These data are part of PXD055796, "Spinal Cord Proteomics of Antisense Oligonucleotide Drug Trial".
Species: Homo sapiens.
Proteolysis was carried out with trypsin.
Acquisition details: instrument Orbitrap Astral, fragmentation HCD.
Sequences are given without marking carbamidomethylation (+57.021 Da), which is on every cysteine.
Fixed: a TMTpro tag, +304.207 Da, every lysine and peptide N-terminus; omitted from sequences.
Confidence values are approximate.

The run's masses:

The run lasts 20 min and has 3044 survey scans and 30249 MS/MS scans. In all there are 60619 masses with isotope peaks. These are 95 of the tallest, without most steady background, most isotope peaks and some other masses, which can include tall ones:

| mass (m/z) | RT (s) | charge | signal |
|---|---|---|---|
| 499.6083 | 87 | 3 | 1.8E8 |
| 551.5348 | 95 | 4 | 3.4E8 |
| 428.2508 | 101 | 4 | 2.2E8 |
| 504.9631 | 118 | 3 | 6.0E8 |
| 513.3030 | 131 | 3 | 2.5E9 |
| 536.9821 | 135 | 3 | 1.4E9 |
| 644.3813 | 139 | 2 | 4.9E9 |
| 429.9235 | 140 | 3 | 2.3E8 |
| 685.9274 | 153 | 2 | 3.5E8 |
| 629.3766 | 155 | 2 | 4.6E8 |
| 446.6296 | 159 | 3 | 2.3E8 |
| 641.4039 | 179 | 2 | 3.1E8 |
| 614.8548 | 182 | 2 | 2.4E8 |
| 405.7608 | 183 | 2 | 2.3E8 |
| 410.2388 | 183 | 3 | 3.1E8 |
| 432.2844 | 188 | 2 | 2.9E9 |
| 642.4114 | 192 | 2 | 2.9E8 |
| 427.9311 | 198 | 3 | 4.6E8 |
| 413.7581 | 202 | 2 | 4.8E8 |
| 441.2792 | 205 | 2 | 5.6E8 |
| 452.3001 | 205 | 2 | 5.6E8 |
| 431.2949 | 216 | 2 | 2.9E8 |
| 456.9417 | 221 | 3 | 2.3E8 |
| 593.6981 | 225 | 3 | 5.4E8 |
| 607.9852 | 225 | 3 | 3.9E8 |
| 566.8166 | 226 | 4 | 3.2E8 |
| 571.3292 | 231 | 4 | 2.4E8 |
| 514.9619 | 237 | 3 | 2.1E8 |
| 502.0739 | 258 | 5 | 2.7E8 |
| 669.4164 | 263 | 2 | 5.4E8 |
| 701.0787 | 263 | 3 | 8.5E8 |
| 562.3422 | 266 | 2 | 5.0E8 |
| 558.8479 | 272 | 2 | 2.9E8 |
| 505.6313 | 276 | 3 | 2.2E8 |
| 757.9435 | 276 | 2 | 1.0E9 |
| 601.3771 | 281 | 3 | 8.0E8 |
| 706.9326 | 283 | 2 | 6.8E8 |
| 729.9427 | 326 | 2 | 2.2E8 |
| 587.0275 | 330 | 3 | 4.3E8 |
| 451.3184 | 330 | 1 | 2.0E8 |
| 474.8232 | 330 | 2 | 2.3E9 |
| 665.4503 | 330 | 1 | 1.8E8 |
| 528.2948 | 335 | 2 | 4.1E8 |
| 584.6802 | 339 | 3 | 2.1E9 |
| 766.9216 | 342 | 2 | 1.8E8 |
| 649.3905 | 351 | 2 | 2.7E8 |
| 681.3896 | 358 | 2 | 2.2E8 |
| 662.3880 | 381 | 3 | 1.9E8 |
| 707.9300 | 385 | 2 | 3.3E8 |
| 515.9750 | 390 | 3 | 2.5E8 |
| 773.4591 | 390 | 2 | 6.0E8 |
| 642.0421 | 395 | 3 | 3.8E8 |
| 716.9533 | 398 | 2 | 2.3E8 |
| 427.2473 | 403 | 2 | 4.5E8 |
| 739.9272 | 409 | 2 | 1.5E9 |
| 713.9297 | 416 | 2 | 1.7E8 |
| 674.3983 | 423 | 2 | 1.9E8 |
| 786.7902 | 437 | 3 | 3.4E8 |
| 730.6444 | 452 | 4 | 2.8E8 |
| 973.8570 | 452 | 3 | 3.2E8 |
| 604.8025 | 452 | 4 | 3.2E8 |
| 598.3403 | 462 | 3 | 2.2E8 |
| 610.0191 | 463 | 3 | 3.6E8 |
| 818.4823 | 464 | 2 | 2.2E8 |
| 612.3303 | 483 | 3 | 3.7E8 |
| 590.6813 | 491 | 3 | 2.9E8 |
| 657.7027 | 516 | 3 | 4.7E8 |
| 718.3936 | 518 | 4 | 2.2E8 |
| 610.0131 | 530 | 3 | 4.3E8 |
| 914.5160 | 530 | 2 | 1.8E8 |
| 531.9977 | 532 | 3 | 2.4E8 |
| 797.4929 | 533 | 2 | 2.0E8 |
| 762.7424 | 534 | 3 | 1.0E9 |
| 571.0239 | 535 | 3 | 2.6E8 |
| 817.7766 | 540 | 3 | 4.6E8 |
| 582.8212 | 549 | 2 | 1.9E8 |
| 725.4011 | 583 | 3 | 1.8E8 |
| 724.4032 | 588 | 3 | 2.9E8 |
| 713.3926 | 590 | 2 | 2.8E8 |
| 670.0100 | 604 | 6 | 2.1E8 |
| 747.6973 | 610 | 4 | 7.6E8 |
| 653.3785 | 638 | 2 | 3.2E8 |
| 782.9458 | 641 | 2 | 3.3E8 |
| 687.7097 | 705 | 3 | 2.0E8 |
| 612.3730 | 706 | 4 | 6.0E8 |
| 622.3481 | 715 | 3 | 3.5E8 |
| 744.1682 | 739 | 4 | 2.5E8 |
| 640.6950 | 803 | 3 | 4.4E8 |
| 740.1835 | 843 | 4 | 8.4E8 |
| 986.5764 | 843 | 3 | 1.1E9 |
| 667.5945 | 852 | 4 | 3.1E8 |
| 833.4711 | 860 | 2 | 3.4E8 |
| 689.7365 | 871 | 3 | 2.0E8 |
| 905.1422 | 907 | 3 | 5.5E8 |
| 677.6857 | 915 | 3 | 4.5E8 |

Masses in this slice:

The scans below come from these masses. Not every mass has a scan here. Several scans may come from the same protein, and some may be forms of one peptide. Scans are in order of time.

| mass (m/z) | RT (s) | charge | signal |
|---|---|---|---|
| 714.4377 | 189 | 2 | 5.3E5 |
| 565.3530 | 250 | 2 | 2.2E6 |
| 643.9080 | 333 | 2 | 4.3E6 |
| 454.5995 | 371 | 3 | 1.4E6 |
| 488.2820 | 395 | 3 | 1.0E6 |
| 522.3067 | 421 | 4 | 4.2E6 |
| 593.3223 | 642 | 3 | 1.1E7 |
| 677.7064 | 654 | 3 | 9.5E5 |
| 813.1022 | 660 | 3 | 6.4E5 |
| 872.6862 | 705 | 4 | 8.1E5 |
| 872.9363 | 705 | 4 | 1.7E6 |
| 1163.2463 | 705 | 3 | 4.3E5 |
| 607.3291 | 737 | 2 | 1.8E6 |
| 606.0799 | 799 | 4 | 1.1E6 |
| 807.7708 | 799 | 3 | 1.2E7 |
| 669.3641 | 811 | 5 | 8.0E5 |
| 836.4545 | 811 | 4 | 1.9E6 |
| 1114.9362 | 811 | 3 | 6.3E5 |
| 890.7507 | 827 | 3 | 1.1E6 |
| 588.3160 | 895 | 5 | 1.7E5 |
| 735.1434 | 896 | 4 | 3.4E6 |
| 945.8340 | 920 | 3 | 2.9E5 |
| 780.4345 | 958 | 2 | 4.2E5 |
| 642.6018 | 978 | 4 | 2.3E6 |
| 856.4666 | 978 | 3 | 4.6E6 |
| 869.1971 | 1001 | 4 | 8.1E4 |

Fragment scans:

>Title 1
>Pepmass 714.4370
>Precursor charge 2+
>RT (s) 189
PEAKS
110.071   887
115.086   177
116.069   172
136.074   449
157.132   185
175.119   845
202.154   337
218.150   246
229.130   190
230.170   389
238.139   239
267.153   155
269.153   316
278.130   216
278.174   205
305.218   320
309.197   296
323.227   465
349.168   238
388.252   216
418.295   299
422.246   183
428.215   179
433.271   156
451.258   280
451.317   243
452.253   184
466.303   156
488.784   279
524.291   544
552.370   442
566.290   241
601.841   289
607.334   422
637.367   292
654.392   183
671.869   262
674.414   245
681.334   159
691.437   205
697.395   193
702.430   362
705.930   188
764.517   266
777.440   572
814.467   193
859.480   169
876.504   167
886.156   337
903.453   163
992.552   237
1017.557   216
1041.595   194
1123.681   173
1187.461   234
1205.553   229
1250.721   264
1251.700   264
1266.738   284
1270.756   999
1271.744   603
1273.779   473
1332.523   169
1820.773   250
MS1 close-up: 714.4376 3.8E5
Matches:
  TSNGLVTK	likely, 75%
Fragment matches: y1 at 451.317 | y2 at 552.370 | b3 at 607.334 | y4 at 764.517 | b5 at 777.440 | b6-NH3 at 859.480 | b6 at 876.504

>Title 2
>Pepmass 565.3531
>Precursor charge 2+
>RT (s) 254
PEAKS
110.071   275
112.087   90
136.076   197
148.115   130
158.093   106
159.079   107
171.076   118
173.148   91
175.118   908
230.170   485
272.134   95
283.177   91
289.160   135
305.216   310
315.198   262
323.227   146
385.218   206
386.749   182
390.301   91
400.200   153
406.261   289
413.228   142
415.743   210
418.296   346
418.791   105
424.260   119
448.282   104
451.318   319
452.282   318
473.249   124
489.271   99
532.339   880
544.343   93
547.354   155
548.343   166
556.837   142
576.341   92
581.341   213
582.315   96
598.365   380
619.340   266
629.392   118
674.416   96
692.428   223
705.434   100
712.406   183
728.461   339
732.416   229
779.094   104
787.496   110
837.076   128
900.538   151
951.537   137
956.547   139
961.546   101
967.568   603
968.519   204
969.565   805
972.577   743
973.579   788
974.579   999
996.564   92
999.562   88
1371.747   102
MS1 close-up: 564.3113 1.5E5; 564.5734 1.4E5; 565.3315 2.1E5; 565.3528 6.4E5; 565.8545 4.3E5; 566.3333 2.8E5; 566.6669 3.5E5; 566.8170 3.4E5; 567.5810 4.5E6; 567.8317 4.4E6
Matches:
  LNPVLNR	confident, 99%
Fragment matches: imm. R-NH3 at 112.087 | y1-NH3 at 158.093 | y1 at 175.118 | y2-NH3 at 272.134 | y2 at 289.160 | y3-NH3 at 385.218 | a1 at 390.301 | b1 at 418.296 | b2 at 532.339 | p-NH3++ at 556.837 | y5-NH3 at 581.341 | y5 at 598.365 | b3 at 629.392 | y6 at 712.406 | b4 at 728.461

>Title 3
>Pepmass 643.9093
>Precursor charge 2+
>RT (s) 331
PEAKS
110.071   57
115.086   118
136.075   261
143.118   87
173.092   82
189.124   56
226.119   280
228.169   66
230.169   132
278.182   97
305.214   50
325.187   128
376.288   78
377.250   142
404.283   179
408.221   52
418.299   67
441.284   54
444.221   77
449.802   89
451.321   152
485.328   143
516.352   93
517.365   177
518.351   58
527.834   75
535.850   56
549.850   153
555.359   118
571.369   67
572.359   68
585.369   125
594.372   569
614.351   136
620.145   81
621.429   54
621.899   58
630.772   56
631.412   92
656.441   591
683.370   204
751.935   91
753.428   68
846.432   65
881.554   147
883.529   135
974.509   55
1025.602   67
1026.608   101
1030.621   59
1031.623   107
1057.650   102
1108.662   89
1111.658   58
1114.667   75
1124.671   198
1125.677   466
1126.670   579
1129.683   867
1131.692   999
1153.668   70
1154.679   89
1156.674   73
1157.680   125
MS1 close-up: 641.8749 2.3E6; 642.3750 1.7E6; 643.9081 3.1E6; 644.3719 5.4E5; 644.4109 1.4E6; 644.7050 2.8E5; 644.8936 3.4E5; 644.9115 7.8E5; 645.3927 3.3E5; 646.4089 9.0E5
Matches:
  VLRPQVTAV	confident, 99%
Fragment matches: y2 at 189.124 | tag ion at 305.214 | int PQV at 325.187 | a1 at 376.288 | b4-NH3++ at 377.250 | b1 at 404.283 | b5-NH3++ at 441.284 | b2 at 517.365 | b7++ at 549.850 | b8++ at 585.369 | y6 at 614.351 | b3-NH3 at 656.441 | y7-NH3 at 753.428 | b5-NH3 at 881.554 | y8 at 883.529

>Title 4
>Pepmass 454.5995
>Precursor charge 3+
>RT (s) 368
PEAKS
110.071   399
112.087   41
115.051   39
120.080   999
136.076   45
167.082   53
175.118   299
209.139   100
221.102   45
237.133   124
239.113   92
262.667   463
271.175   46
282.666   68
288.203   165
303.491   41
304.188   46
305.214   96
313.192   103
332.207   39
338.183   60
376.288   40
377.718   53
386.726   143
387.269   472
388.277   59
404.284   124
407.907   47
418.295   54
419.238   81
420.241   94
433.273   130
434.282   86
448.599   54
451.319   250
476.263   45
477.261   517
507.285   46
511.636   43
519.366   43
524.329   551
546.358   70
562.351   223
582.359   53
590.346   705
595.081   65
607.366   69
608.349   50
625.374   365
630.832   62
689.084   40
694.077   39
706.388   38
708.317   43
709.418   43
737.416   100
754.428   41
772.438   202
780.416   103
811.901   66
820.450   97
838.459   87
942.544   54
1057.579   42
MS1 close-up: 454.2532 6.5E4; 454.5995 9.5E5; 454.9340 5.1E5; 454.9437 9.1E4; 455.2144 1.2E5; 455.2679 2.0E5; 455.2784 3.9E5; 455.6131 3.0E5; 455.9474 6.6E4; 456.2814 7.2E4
Matches:
  DGLFTHVLR	confident, 99%
Fragment matches: imm. H at 110.071 | imm. R-NH3 at 112.087 | imm. F at 120.080 | y1 at 175.118 | int HV-CO at 209.139 | int TH-H2O at 221.102 | int HV at 237.133 | int TH at 239.113 | y4++ at 262.667 | y2-NH3 at 271.175 | y2 at 288.203 | y5-H2O++ at 304.188 | tag ion at 305.214 | y5++ at 313.192 | int THV at 338.183 | y6-H2O++ at 377.718 | y6++ at 386.726 | y3 at 387.269 | b1 at 420.241 | p-H2O+++ at 448.599 | b2 at 477.261 | y4 at 524.329 | a3 at 562.351 | b3 at 590.346 | y5-H2O at 607.366 | y5-NH3 at 608.349 | y5 at 625.374 | a4 at 709.418 | b4 at 737.416 | y6-H2O at 754.428 | y6 at 772.438 | b5-H2O at 820.450 | b5 at 838.459 | y8 at 942.544

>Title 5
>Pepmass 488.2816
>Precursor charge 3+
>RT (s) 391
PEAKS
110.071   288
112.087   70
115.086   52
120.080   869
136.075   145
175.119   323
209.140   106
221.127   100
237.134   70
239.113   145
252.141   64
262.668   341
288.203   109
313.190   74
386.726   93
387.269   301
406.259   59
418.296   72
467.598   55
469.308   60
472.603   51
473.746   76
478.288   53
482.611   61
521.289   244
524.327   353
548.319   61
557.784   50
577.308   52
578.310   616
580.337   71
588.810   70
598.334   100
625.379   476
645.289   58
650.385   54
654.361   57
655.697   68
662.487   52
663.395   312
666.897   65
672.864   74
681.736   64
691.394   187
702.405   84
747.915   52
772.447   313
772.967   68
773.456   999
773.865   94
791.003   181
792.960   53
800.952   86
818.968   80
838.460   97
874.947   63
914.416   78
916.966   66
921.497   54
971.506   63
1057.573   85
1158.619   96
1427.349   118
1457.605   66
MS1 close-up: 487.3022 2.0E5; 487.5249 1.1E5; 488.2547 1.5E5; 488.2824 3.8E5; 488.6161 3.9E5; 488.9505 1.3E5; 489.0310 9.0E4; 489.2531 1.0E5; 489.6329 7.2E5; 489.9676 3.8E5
Relative to scan 4, this peptide measures about 101.05 Da heavier. Recurring here: scan 4's y2, y3, y4, y4++, y5, y5++, y6 and y6++. Moved by the same mass: that scan's b1 to 521.289 (b2 here), b2 to 578.310 (b3 here), b3 to 691.394 (b4 here), b4 to 838.460 (b5 here).
Matches:
  TDGLFTHVLR	confident, 99%
Fragment matches: imm. H at 110.071 | imm. R-NH3 at 112.087 | imm. F at 120.080 | y1 at 175.119 | int HV-CO at 209.140 | int HV at 237.134 | int TH at 239.113 | y4++ at 262.668 | y2 at 288.203 | y5++ at 313.190 | y6++ at 386.726 | y3 at 387.269 | b1 at 406.259 | p-NH3+++ at 482.611 | b2 at 521.289 | y4 at 524.327 | b3 at 578.310 | y5 at 625.379 | a4 at 663.395 | b4 at 691.394 | y6 at 772.447 | b5 at 838.460 | b6-H2O at 921.497 | y9 at 1057.573

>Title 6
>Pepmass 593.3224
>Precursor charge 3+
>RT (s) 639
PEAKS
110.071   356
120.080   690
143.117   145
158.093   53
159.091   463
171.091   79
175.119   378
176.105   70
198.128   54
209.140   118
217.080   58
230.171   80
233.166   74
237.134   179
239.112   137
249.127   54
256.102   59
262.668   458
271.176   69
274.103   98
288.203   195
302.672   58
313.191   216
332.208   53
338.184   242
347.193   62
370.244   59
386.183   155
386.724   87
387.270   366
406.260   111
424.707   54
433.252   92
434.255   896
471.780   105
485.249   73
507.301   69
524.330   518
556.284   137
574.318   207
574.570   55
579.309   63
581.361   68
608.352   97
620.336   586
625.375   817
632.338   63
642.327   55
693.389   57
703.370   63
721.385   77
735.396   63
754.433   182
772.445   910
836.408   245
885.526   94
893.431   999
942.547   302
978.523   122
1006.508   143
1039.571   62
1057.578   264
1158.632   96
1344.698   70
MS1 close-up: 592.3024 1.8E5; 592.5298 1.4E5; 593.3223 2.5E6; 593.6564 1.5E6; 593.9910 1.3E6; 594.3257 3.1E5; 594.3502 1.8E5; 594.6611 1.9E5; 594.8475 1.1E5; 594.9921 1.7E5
Relative to scan 5, this peptide measures about 315.12 Da heavier. Shared peaks include that scan's y3, y4, y4++, y5, y5++, y6, y6++ and y9. Shifted by that mass: scan 5's b1 to 721.385 (b3 here), b2 to 836.408 (b4 here), b3 to 893.431 (b5 here), b4 to 1006.508 (b6 here).
Matches:
  EWTDGLFTHVLR	confident, 99%
Fragment matches: imm. H at 110.071 | imm. F at 120.080 | y1-NH3 at 158.093 | imm. W at 159.091 | y1 at 175.119 | int HV-CO at 209.140 | int TD at 217.080 | int HV at 237.134 | int TH at 239.112 | y4++ at 262.668 | y2-NH3 at 271.176 | int TDG at 274.103 | y2 at 288.203 | y5++ at 313.191 | y3-NH3 at 370.244 | int FTH at 386.183 | y6++ at 386.724 | y3 at 387.270 | a1 at 406.260 | b1 at 434.255 | y8++ at 471.780 | int FTHV at 485.249 | y4-NH3 at 507.301 | y4 at 524.330 | y5-NH3 at 608.352 | b2 at 620.336 | y5 at 625.375 | a3 at 693.389 | b3-H2O at 703.370 | b3 at 721.385 | y6-H2O at 754.433 | y6 at 772.445 | b4 at 836.408 | y7 at 885.526 | b5 at 893.431 | y8 at 942.547 | a6 at 978.523 | b6 at 1006.508 | y9-H2O at 1039.571 | y9 at 1057.578 | y10 at 1158.632 | y11 at 1344.698

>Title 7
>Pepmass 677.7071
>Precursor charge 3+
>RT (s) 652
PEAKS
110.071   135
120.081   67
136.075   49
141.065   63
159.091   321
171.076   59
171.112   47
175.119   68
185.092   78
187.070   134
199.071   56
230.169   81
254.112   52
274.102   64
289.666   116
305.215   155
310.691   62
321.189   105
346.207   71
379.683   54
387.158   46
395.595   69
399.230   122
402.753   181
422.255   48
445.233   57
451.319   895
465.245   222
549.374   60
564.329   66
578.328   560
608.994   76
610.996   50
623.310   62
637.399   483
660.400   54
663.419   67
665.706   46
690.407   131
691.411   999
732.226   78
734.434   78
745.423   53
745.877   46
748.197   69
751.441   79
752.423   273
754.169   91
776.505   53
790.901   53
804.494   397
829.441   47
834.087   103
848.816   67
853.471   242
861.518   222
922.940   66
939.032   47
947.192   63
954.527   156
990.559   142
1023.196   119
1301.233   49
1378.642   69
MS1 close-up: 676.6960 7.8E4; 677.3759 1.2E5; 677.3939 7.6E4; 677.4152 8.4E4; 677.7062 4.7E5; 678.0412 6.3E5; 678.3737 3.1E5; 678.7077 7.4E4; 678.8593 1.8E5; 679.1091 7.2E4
Matches:
  CLLLGESTTDWK	confident, 99%
Fragment matches: imm. W at 159.091 | int LG at 171.112 | int GE at 187.070 | int GES at 274.102 | tag ion at 305.215 | y2-NH3++ at 310.691 | y1 at 451.319 | b1 at 465.245 | b2 at 578.328 | y2 at 637.399 | a3 at 663.419 | b3 at 691.411 | y3 at 752.423 | a4 at 776.505 | b4 at 804.494 | y4 at 853.471 | b5 at 861.518 | y5 at 954.527 | b6 at 990.559

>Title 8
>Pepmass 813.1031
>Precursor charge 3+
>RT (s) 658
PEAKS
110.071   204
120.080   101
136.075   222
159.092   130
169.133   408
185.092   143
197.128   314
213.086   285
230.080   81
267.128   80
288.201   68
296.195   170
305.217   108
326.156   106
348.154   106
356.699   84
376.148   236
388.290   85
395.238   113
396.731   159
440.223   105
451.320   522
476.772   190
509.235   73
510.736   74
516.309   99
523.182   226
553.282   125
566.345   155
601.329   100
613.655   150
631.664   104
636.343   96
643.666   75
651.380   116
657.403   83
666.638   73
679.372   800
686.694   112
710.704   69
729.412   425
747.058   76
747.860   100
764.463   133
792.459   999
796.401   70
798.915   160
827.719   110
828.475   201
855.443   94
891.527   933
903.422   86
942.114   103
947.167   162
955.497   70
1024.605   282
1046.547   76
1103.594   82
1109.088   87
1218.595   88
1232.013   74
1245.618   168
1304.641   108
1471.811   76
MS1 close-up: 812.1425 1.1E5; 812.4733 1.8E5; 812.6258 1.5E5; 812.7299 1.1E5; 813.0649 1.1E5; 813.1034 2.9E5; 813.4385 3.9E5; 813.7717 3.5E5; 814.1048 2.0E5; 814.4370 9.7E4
Matches:
  PNYIVPDYM[Oxidation]PVVYDK	confident, 98%
Fragment matches: imm. Y at 136.075 | int VP-CO at 169.133 | int PD-CO at 185.092 | int VP at 197.128 | int PD at 213.086 | int PVV at 296.195 | y3-NH3++ at 356.699 | int PDY at 376.148 | y1 at 451.320 | b2 at 516.309 | int PDYM[Oxidation] at 523.182 | y2 at 566.345 | a3 at 651.380 | b3 at 679.372 | y3 at 729.412 | a4 at 764.463 | b4 at 792.459 | y4 at 828.475 | b5 at 891.527 | y6 at 1024.605 | b7 at 1103.594

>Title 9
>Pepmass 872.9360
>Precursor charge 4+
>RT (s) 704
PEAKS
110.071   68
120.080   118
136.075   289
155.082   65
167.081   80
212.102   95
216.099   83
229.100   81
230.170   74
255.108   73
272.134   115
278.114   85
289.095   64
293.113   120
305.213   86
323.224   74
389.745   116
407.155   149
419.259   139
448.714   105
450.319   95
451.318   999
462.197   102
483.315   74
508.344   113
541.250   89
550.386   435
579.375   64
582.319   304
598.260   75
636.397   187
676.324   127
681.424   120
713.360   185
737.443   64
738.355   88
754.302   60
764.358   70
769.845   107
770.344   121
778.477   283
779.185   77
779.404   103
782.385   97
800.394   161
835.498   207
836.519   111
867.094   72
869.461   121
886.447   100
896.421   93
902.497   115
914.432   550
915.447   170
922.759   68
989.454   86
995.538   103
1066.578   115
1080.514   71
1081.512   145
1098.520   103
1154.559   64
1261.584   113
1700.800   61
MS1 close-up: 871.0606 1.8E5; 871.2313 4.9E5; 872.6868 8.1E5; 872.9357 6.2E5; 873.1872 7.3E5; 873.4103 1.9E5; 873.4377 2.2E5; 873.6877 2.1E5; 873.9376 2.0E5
Matches:
  NYMSNPSYNYEIVN[Deamidated]RASLACGPMVK selected as M+1	possible, 60%
  NYMSNPSYN[Deamidated]YEIVNRASLACGPMVK selected as M+1	unlikely, 25%
Fragment matches (best match): imm. Y at 136.075 | int GP at 155.082 | int NP at 212.102 | int PM at 229.100 | int N[Deamidated]R at 272.134 | int YN at 278.114 | int ACG at 289.095 | int YE at 293.113 | tag ion at 305.213 | y4++ at 389.745 | int NYE at 407.155 | b1 at 419.259 | y1 at 451.318 | int NPSY at 462.197 | y2 at 550.386 | b2 at 582.319 | y3 at 681.424 | b3 at 713.360 | int PSYNYE at 754.302 | y4 at 778.477 | b4-H2O at 782.385 | b4 at 800.394 | y5 at 835.498 | b5-H2O at 896.421 | y14-NH3++ at 902.497 | b5 at 914.432 | y6 at 995.538 | y7 at 1066.578 | b7-H2O at 1080.514 | b7-NH3 at 1081.512 | b7 at 1098.520 | b8 at 1261.584

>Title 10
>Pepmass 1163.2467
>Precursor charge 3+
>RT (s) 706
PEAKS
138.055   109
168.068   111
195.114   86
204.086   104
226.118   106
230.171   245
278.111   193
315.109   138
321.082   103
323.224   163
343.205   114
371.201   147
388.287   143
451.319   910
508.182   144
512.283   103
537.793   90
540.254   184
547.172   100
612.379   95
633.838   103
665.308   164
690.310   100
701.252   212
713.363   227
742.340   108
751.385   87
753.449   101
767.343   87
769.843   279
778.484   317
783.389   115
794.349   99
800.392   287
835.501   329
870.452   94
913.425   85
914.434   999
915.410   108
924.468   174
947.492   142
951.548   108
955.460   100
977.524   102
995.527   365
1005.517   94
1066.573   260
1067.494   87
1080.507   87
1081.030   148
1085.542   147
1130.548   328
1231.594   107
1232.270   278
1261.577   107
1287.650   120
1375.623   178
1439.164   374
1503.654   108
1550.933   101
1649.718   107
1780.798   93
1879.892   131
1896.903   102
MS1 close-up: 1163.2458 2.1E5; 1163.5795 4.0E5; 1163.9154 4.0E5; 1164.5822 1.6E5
Matches:
  NYMSNPSYNYEIVN[Deamidated]RASLACGPMVK	probable, 90%
Fragment matches: int YN at 278.111 | int CGP at 315.109 | int VN[Deamidated]R at 371.201 | y1 at 451.319 | y9++ at 633.838 | b3 at 713.363 | y4 at 778.484 | b4 at 800.392 | y5 at 835.501 | b5 at 914.434 | y6 at 995.527 | y7 at 1066.573 | b15-NH3++ at 1067.494 | b7-H2O at 1080.507 | b8 at 1261.577 | y20++ at 1287.650 | b9 at 1375.623 | b11-H2O at 1649.718 | b12 at 1780.798 | b13 at 1879.892

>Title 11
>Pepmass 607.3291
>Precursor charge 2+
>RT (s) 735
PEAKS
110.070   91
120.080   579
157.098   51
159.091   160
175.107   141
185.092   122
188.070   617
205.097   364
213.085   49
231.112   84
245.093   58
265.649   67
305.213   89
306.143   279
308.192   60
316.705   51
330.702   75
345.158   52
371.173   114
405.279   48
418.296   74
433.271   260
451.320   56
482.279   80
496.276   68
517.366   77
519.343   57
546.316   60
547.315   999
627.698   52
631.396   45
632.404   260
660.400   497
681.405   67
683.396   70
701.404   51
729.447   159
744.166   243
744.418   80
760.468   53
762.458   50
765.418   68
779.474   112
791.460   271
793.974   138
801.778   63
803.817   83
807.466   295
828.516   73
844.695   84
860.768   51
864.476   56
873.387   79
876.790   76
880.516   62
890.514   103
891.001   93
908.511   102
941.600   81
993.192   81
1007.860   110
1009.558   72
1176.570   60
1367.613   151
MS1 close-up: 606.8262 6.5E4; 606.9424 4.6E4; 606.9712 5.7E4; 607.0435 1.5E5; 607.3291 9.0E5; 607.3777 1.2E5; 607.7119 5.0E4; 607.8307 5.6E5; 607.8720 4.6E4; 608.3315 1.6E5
Matches:
  QNLFTTW	confident, 99%
Fragment matches: imm. F at 120.080 | imm. W at 159.091 | y1 at 205.097 | tag ion at 305.213 | y2 at 306.143 | a1 at 405.279 | b1 at 433.271 | b2 at 547.315 | a3 at 632.404 | b3 at 660.400 | a4 at 779.474 | b4 at 807.466 | a5 at 880.516 | b5-H2O at 890.514 | b5 at 908.511 | b6 at 1009.558

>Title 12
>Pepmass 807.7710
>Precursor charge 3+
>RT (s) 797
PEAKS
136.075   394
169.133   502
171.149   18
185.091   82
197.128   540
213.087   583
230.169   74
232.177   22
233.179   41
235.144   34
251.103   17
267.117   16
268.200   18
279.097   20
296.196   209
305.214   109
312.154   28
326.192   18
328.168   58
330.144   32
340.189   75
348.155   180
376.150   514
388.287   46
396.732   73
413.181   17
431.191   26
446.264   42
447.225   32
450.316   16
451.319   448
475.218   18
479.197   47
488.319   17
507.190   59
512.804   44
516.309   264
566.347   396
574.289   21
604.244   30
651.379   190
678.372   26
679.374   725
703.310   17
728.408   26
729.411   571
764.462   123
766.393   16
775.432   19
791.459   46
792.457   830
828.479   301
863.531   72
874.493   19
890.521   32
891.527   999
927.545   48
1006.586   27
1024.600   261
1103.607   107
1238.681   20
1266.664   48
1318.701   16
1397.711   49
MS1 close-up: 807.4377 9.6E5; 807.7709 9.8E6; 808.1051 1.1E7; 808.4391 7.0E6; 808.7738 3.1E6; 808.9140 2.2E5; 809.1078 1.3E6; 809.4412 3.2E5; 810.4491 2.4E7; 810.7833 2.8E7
Against scan 8, the neutral mass is about 16.00 Da lighter. Shared peaks include scan 8's b4, b5, b7, y1, y2, y3, y4 and y6.
Matches:
  PNYIVPDYMPVVYDK	confident, 99%
Fragment matches: imm. Y at 136.075 | int VP-CO at 169.133 | int PD-CO at 185.091 | int VP at 197.128 | int PD at 213.087 | int DY-CO at 251.103 | int DY at 279.097 | int PVV at 296.196 | tag ion at 305.214 | int VPD at 312.154 | int MPV at 328.168 | int PDY at 376.150 | y1 at 451.319 | int VPDY at 475.218 | a2 at 488.319 | int PDYM at 507.190 | y6++ at 512.804 | b2 at 516.309 | y2 at 566.347 | int PVVYD at 574.289 | int PDYMP at 604.244 | a3 at 651.379 | b3 at 679.374 | int PDYMPV at 703.310 | y3 at 729.411 | a4 at 764.462 | b4-NH3 at 775.432 | b4 at 792.457 | y4 at 828.479 | a5 at 863.531 | b5-NH3 at 874.493 | b5 at 891.527 | y5 at 927.545 | y6-H2O at 1006.586 | y6 at 1024.600 | b7 at 1103.607 | a8 at 1238.681 | b8 at 1266.664 | y8 at 1318.701 | b9 at 1397.711

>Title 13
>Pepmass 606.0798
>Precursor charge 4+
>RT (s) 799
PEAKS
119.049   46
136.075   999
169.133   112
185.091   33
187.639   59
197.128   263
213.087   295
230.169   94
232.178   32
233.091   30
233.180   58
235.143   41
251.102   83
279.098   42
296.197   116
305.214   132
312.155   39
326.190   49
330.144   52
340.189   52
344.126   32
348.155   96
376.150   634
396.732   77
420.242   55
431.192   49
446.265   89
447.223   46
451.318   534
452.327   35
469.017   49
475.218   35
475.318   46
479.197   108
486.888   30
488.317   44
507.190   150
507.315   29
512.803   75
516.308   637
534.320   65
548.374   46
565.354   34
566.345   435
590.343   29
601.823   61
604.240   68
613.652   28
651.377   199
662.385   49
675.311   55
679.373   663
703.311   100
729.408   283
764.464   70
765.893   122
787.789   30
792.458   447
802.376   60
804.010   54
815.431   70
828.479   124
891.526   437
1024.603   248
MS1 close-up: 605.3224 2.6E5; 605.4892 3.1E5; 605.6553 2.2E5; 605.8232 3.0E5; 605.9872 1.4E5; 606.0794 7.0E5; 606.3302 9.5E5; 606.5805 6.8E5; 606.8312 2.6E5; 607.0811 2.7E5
Same neutral mass as scan 12, at another charge and at about the same time. The peaks in common include scan 12's b4, b5, y1, y2, y3, y4, y6 and y6++.
Matches:
  PNYIVPDYMPVVYDK	confident, 99%
Fragment matches: imm. Y at 136.075 | int VP-CO at 169.133 | int PD-CO at 185.091 | int VP at 197.128 | int PD at 213.087 | int DY-CO at 251.102 | int DY at 279.098 | int PVV at 296.197 | tag ion at 305.214 | int VPD at 312.155 | int PDY at 376.150 | y1 at 451.318 | int VPDY at 475.218 | a2 at 488.317 | int PDYM at 507.190 | y6++ at 512.803 | b2 at 516.308 | y2 at 566.345 | p-NH3++++ at 601.823 | int PDYMP at 604.240 | a3 at 651.377 | b3 at 679.373 | int PDYMPV at 703.311 | y3 at 729.408 | a4 at 764.464 | y10++ at 765.893 | b4 at 792.458 | y11++ at 815.431 | y4 at 828.479 | b5 at 891.526 | y6 at 1024.603

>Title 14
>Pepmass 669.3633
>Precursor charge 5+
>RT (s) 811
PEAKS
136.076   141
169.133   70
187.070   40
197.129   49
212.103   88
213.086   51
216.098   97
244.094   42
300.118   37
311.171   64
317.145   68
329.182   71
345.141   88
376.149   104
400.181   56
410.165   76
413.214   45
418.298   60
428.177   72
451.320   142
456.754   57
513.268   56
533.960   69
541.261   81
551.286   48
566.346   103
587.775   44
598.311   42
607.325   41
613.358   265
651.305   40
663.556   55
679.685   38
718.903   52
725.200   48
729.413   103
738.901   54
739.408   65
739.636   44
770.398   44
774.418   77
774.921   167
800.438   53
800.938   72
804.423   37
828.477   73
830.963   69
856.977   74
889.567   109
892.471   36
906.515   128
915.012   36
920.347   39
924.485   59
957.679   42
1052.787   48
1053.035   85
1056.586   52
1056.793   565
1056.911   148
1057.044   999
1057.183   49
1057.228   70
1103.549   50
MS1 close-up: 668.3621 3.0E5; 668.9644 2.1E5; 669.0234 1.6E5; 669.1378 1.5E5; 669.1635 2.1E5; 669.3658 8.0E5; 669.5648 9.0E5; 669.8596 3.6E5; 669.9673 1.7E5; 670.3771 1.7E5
Matches:
  MDLEKPNYIVPDYMPVVYDK selected as M+1	confident, 99%
Fragment matches: imm. Y at 136.076 | y1 at 451.320 | b2 at 551.286 | y2 at 566.346 | b5++ at 613.358 | b7++ at 718.903 | y3 at 729.413 | b8++ at 800.438 | b8++ isotope at 800.938 | y4 at 828.477 | b9++ at 856.977 | b10++ at 906.515

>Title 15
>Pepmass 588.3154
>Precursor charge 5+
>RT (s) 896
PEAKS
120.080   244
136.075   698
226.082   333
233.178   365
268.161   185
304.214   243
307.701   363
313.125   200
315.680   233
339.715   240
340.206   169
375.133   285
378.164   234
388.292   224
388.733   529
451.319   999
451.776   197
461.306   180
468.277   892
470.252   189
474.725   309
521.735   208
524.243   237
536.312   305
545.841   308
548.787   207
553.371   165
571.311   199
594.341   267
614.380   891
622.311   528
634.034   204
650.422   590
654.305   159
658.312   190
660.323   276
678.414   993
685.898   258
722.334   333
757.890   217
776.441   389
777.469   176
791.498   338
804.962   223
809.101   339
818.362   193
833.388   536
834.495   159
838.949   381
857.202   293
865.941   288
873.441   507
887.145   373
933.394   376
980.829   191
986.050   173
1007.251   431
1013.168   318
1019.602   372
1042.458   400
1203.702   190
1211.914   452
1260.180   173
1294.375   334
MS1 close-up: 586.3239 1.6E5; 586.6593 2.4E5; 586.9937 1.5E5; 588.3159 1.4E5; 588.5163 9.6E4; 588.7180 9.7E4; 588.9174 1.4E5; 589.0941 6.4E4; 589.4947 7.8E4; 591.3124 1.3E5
Matches:
  YPLIIDPSGQATEFIMNEYK	probable, 90%
Fragment matches: imm. F at 120.080 | imm. Y at 136.075 | y2++ at 307.701 | int MNE at 375.133 | int TEF at 378.164 | y1 at 451.319 | b1 at 468.277 | y2 at 614.380 | a3 at 650.422 | b3 at 678.414 | b4 at 791.498 | b6 at 1019.602 | b8 at 1203.702

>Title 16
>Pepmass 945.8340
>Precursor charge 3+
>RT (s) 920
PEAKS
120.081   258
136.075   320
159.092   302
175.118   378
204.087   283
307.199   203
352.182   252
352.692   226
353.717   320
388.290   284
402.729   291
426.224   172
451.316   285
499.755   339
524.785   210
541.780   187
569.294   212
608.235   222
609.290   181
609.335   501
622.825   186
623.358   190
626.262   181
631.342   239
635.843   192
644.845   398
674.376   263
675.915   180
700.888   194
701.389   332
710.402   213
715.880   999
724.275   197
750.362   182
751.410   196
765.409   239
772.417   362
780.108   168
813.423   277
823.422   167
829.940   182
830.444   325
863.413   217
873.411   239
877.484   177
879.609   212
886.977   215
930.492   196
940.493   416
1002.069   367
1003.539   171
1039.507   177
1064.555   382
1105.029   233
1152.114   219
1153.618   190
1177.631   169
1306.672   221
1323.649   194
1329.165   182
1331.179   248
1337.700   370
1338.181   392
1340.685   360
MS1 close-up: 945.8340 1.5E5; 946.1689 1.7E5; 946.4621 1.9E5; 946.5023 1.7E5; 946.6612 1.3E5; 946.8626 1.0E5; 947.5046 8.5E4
Matches:
  LDRDPASGTALQEISFWLNLER	probable, 90%
Fragment matches: imm. F at 120.081 | imm. W at 159.092 | y1 at 175.118 | b4++ at 402.729 | b9++ at 609.335 | b10-H2O++ at 635.843 | b10++ at 644.845 | b11++ at 701.389 | b12++ at 765.409 | y6-NH3 at 813.423 | b13++ at 829.940 | y6 at 830.444 | b14-H2O++ at 877.484 | b16++ at 1003.539 | y8 at 1064.555 | y20++ at 1152.114 | y9 at 1177.631 | y10 at 1306.672 | b21++ at 1331.179

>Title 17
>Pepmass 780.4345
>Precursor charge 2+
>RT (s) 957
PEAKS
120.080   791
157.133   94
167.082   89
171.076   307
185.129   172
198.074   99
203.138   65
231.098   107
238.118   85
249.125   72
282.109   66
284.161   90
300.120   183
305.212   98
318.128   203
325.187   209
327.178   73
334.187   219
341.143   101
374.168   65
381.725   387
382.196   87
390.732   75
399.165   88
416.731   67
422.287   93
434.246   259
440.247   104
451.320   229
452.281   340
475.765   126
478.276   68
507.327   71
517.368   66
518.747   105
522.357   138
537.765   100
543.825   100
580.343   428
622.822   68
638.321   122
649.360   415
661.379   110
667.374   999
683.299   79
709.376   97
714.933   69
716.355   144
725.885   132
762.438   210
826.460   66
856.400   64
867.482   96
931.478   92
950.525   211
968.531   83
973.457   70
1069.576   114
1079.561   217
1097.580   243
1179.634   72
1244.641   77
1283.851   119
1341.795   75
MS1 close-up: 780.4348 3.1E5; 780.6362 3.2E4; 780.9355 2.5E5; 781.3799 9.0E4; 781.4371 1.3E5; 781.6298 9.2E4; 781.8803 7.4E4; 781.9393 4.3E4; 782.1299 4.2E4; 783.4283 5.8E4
Matches:
  FQSISTEFLAL	confident, 99%
Fragment matches: imm. F at 120.080 | y2-H2O at 185.129 | y2 at 203.138 | int TE at 231.098 | int STE-H2O at 300.120 | tag ion at 305.212 | int STE at 318.128 | b1 at 452.281 | b2 at 580.343 | b3-H2O at 649.360 | b3 at 667.374 | b4-H2O at 762.438 | b5 at 867.482 | b6-H2O at 950.525 | b6 at 968.531 | a7 at 1069.576 | b7-H2O at 1079.561 | b7 at 1097.580 | b8 at 1244.641

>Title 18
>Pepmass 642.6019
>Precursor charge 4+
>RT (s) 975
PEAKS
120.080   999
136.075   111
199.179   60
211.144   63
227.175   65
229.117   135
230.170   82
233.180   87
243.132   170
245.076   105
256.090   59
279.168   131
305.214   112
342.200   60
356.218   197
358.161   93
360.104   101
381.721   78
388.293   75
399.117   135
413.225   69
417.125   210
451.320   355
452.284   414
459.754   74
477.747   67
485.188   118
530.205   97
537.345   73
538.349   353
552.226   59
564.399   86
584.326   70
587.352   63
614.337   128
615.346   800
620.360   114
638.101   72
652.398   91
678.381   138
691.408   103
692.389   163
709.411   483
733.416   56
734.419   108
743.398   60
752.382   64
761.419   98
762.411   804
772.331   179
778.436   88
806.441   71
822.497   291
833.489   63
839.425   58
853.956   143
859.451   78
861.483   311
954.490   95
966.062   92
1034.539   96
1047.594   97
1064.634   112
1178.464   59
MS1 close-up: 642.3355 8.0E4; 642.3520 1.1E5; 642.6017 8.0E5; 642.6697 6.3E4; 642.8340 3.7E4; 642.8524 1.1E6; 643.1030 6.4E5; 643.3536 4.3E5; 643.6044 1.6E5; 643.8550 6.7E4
Matches:
  FYFVGDEDLLEIIGNSK	confident, 99%
Fragment matches: imm. F at 120.080 | imm. Y at 136.075 | int LL-CO at 199.179 | int LL at 227.175 | int DL at 229.117 | int LE at 243.132 | int DE at 245.076 | tag ion at 305.214 | int DLL at 342.200 | int LLE at 356.218 | int EDL at 358.161 | int DED at 360.104 | int GDED at 417.125 | y1 at 451.320 | b1 at 452.284 | y2 at 538.349 | a2 at 587.352 | b2 at 615.346 | p-H2O++++ at 638.101 | y3 at 652.398 | y4-H2O at 691.408 | y4-NH3 at 692.389 | y4 at 709.411 | a3 at 734.419 | b3 at 762.411 | y5 at 822.497 | a4 at 833.489 | y13++ at 853.956 | b4 at 861.483 | y7-NH3 at 1047.594 | y7 at 1064.634

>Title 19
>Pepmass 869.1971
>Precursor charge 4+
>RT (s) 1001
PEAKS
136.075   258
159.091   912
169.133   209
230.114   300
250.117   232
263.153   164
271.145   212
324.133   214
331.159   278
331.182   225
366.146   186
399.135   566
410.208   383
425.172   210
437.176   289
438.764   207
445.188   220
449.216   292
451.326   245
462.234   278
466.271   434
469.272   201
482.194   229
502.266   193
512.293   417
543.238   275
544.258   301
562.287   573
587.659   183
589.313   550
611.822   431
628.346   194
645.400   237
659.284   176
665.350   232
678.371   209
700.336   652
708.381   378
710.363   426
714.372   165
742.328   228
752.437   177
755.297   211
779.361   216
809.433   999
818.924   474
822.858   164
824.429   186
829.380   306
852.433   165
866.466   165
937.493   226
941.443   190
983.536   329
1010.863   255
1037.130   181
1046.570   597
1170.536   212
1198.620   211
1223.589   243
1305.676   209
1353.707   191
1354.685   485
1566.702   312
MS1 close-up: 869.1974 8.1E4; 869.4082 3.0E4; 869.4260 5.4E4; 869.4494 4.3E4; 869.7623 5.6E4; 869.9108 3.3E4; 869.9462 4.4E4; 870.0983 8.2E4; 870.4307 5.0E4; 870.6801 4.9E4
Matches:
  EEFVQWVELLPDTQTPSWLGLPNNAER selected as M+1	possible, 60%
Fragment matches: imm. W at 159.091 | int TQT at 331.159 | int PDTQT at 543.238 | y6 at 700.336 | b3 at 710.363 | b4 at 809.433 | y8-H2O at 852.433 | b5 at 937.493 | y9 at 983.536 | y12 at 1353.707

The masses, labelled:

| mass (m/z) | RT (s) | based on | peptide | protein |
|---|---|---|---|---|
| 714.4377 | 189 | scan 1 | TSNGLVTK (uncertain) | DYNC1H1, if the peptide is right |
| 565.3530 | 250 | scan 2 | LNPVLNR | DYNC1H1 |
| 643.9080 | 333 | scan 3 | VLRPQVTAV | DYNC1H1 |
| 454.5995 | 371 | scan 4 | DGLFTHVLR | DYNC1H1 |
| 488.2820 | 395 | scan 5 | TDGLFTHVLR | DYNC1H1 |
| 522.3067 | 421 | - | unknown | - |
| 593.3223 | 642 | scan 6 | EWTDGLFTHVLR | DYNC1H1 |
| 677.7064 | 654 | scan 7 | CLLLGESTTDWK | DYNC1H1 |
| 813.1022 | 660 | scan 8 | PNYIVPDYM[Oxidation]PVVYDK | DYNC1H1 |
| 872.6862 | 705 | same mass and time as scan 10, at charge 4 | NYMSNPSYNYEIVN[Deamidated]RASLACGPMVK | DYNC1H1 |
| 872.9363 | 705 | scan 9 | NYMSNPSYNYEIVN[Deamidated]RASLACGPMVK selected as M+1 (uncertain) | DYNC1H1 |
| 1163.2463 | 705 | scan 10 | NYMSNPSYNYEIVN[Deamidated]RASLACGPMVK | DYNC1H1 |
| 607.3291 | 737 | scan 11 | QNLFTTW | DYNC1H1 |
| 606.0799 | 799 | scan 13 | PNYIVPDYMPVVYDK | DYNC1H1 |
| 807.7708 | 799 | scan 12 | PNYIVPDYMPVVYDK | DYNC1H1 |
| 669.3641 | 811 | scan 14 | MDLEKPNYIVPDYMPVVYDK selected as M+1 | DYNC1H1 |
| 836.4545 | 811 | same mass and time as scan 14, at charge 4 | MDLEKPNYIVPDYMPVVYDK selected as M+1 | DYNC1H1 |
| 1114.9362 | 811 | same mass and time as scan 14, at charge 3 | MDLEKPNYIVPDYMPVVYDK selected as M+1 | DYNC1H1 |
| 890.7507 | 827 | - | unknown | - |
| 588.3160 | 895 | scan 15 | YPLIIDPSGQATEFIMNEYK | DYNC1H1 |
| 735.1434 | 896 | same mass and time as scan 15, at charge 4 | YPLIIDPSGQATEFIMNEYK | DYNC1H1 |
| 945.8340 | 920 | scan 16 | LDRDPASGTALQEISFWLNLER | DYNC1H1 |
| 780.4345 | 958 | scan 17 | FQSISTEFLAL | DYNC1H1 |
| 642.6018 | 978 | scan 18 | FYFVGDEDLLEIIGNSK | DYNC1H1 |
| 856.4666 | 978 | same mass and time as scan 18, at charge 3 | FYFVGDEDLLEIIGNSK | DYNC1H1 |
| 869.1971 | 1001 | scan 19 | EEFVQWVELLPDTQTPSWLGLPNNAER selected as M+1 (uncertain) | DYNC1H1, if the peptide is right |

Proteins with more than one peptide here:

- Scans 2, 3, 4, 5, 6, 7, 8, 9, 10, 11, 12, 13, 14, 15, 16, 17 and 18: 14 peptides of Cytoplasmic dynein 1 heavy chain 1 (DYNC1H1, Q14204). These scans cover residues 262-283, 483-491, 1568-1578, 1629-1645, 2274-2285, 3113-3132, 3325-3336, 3370-3394, 3526-3532, 3586-3605 and 3645-3651 of its 4646 residues. Scans 1 and 19 may belong here too.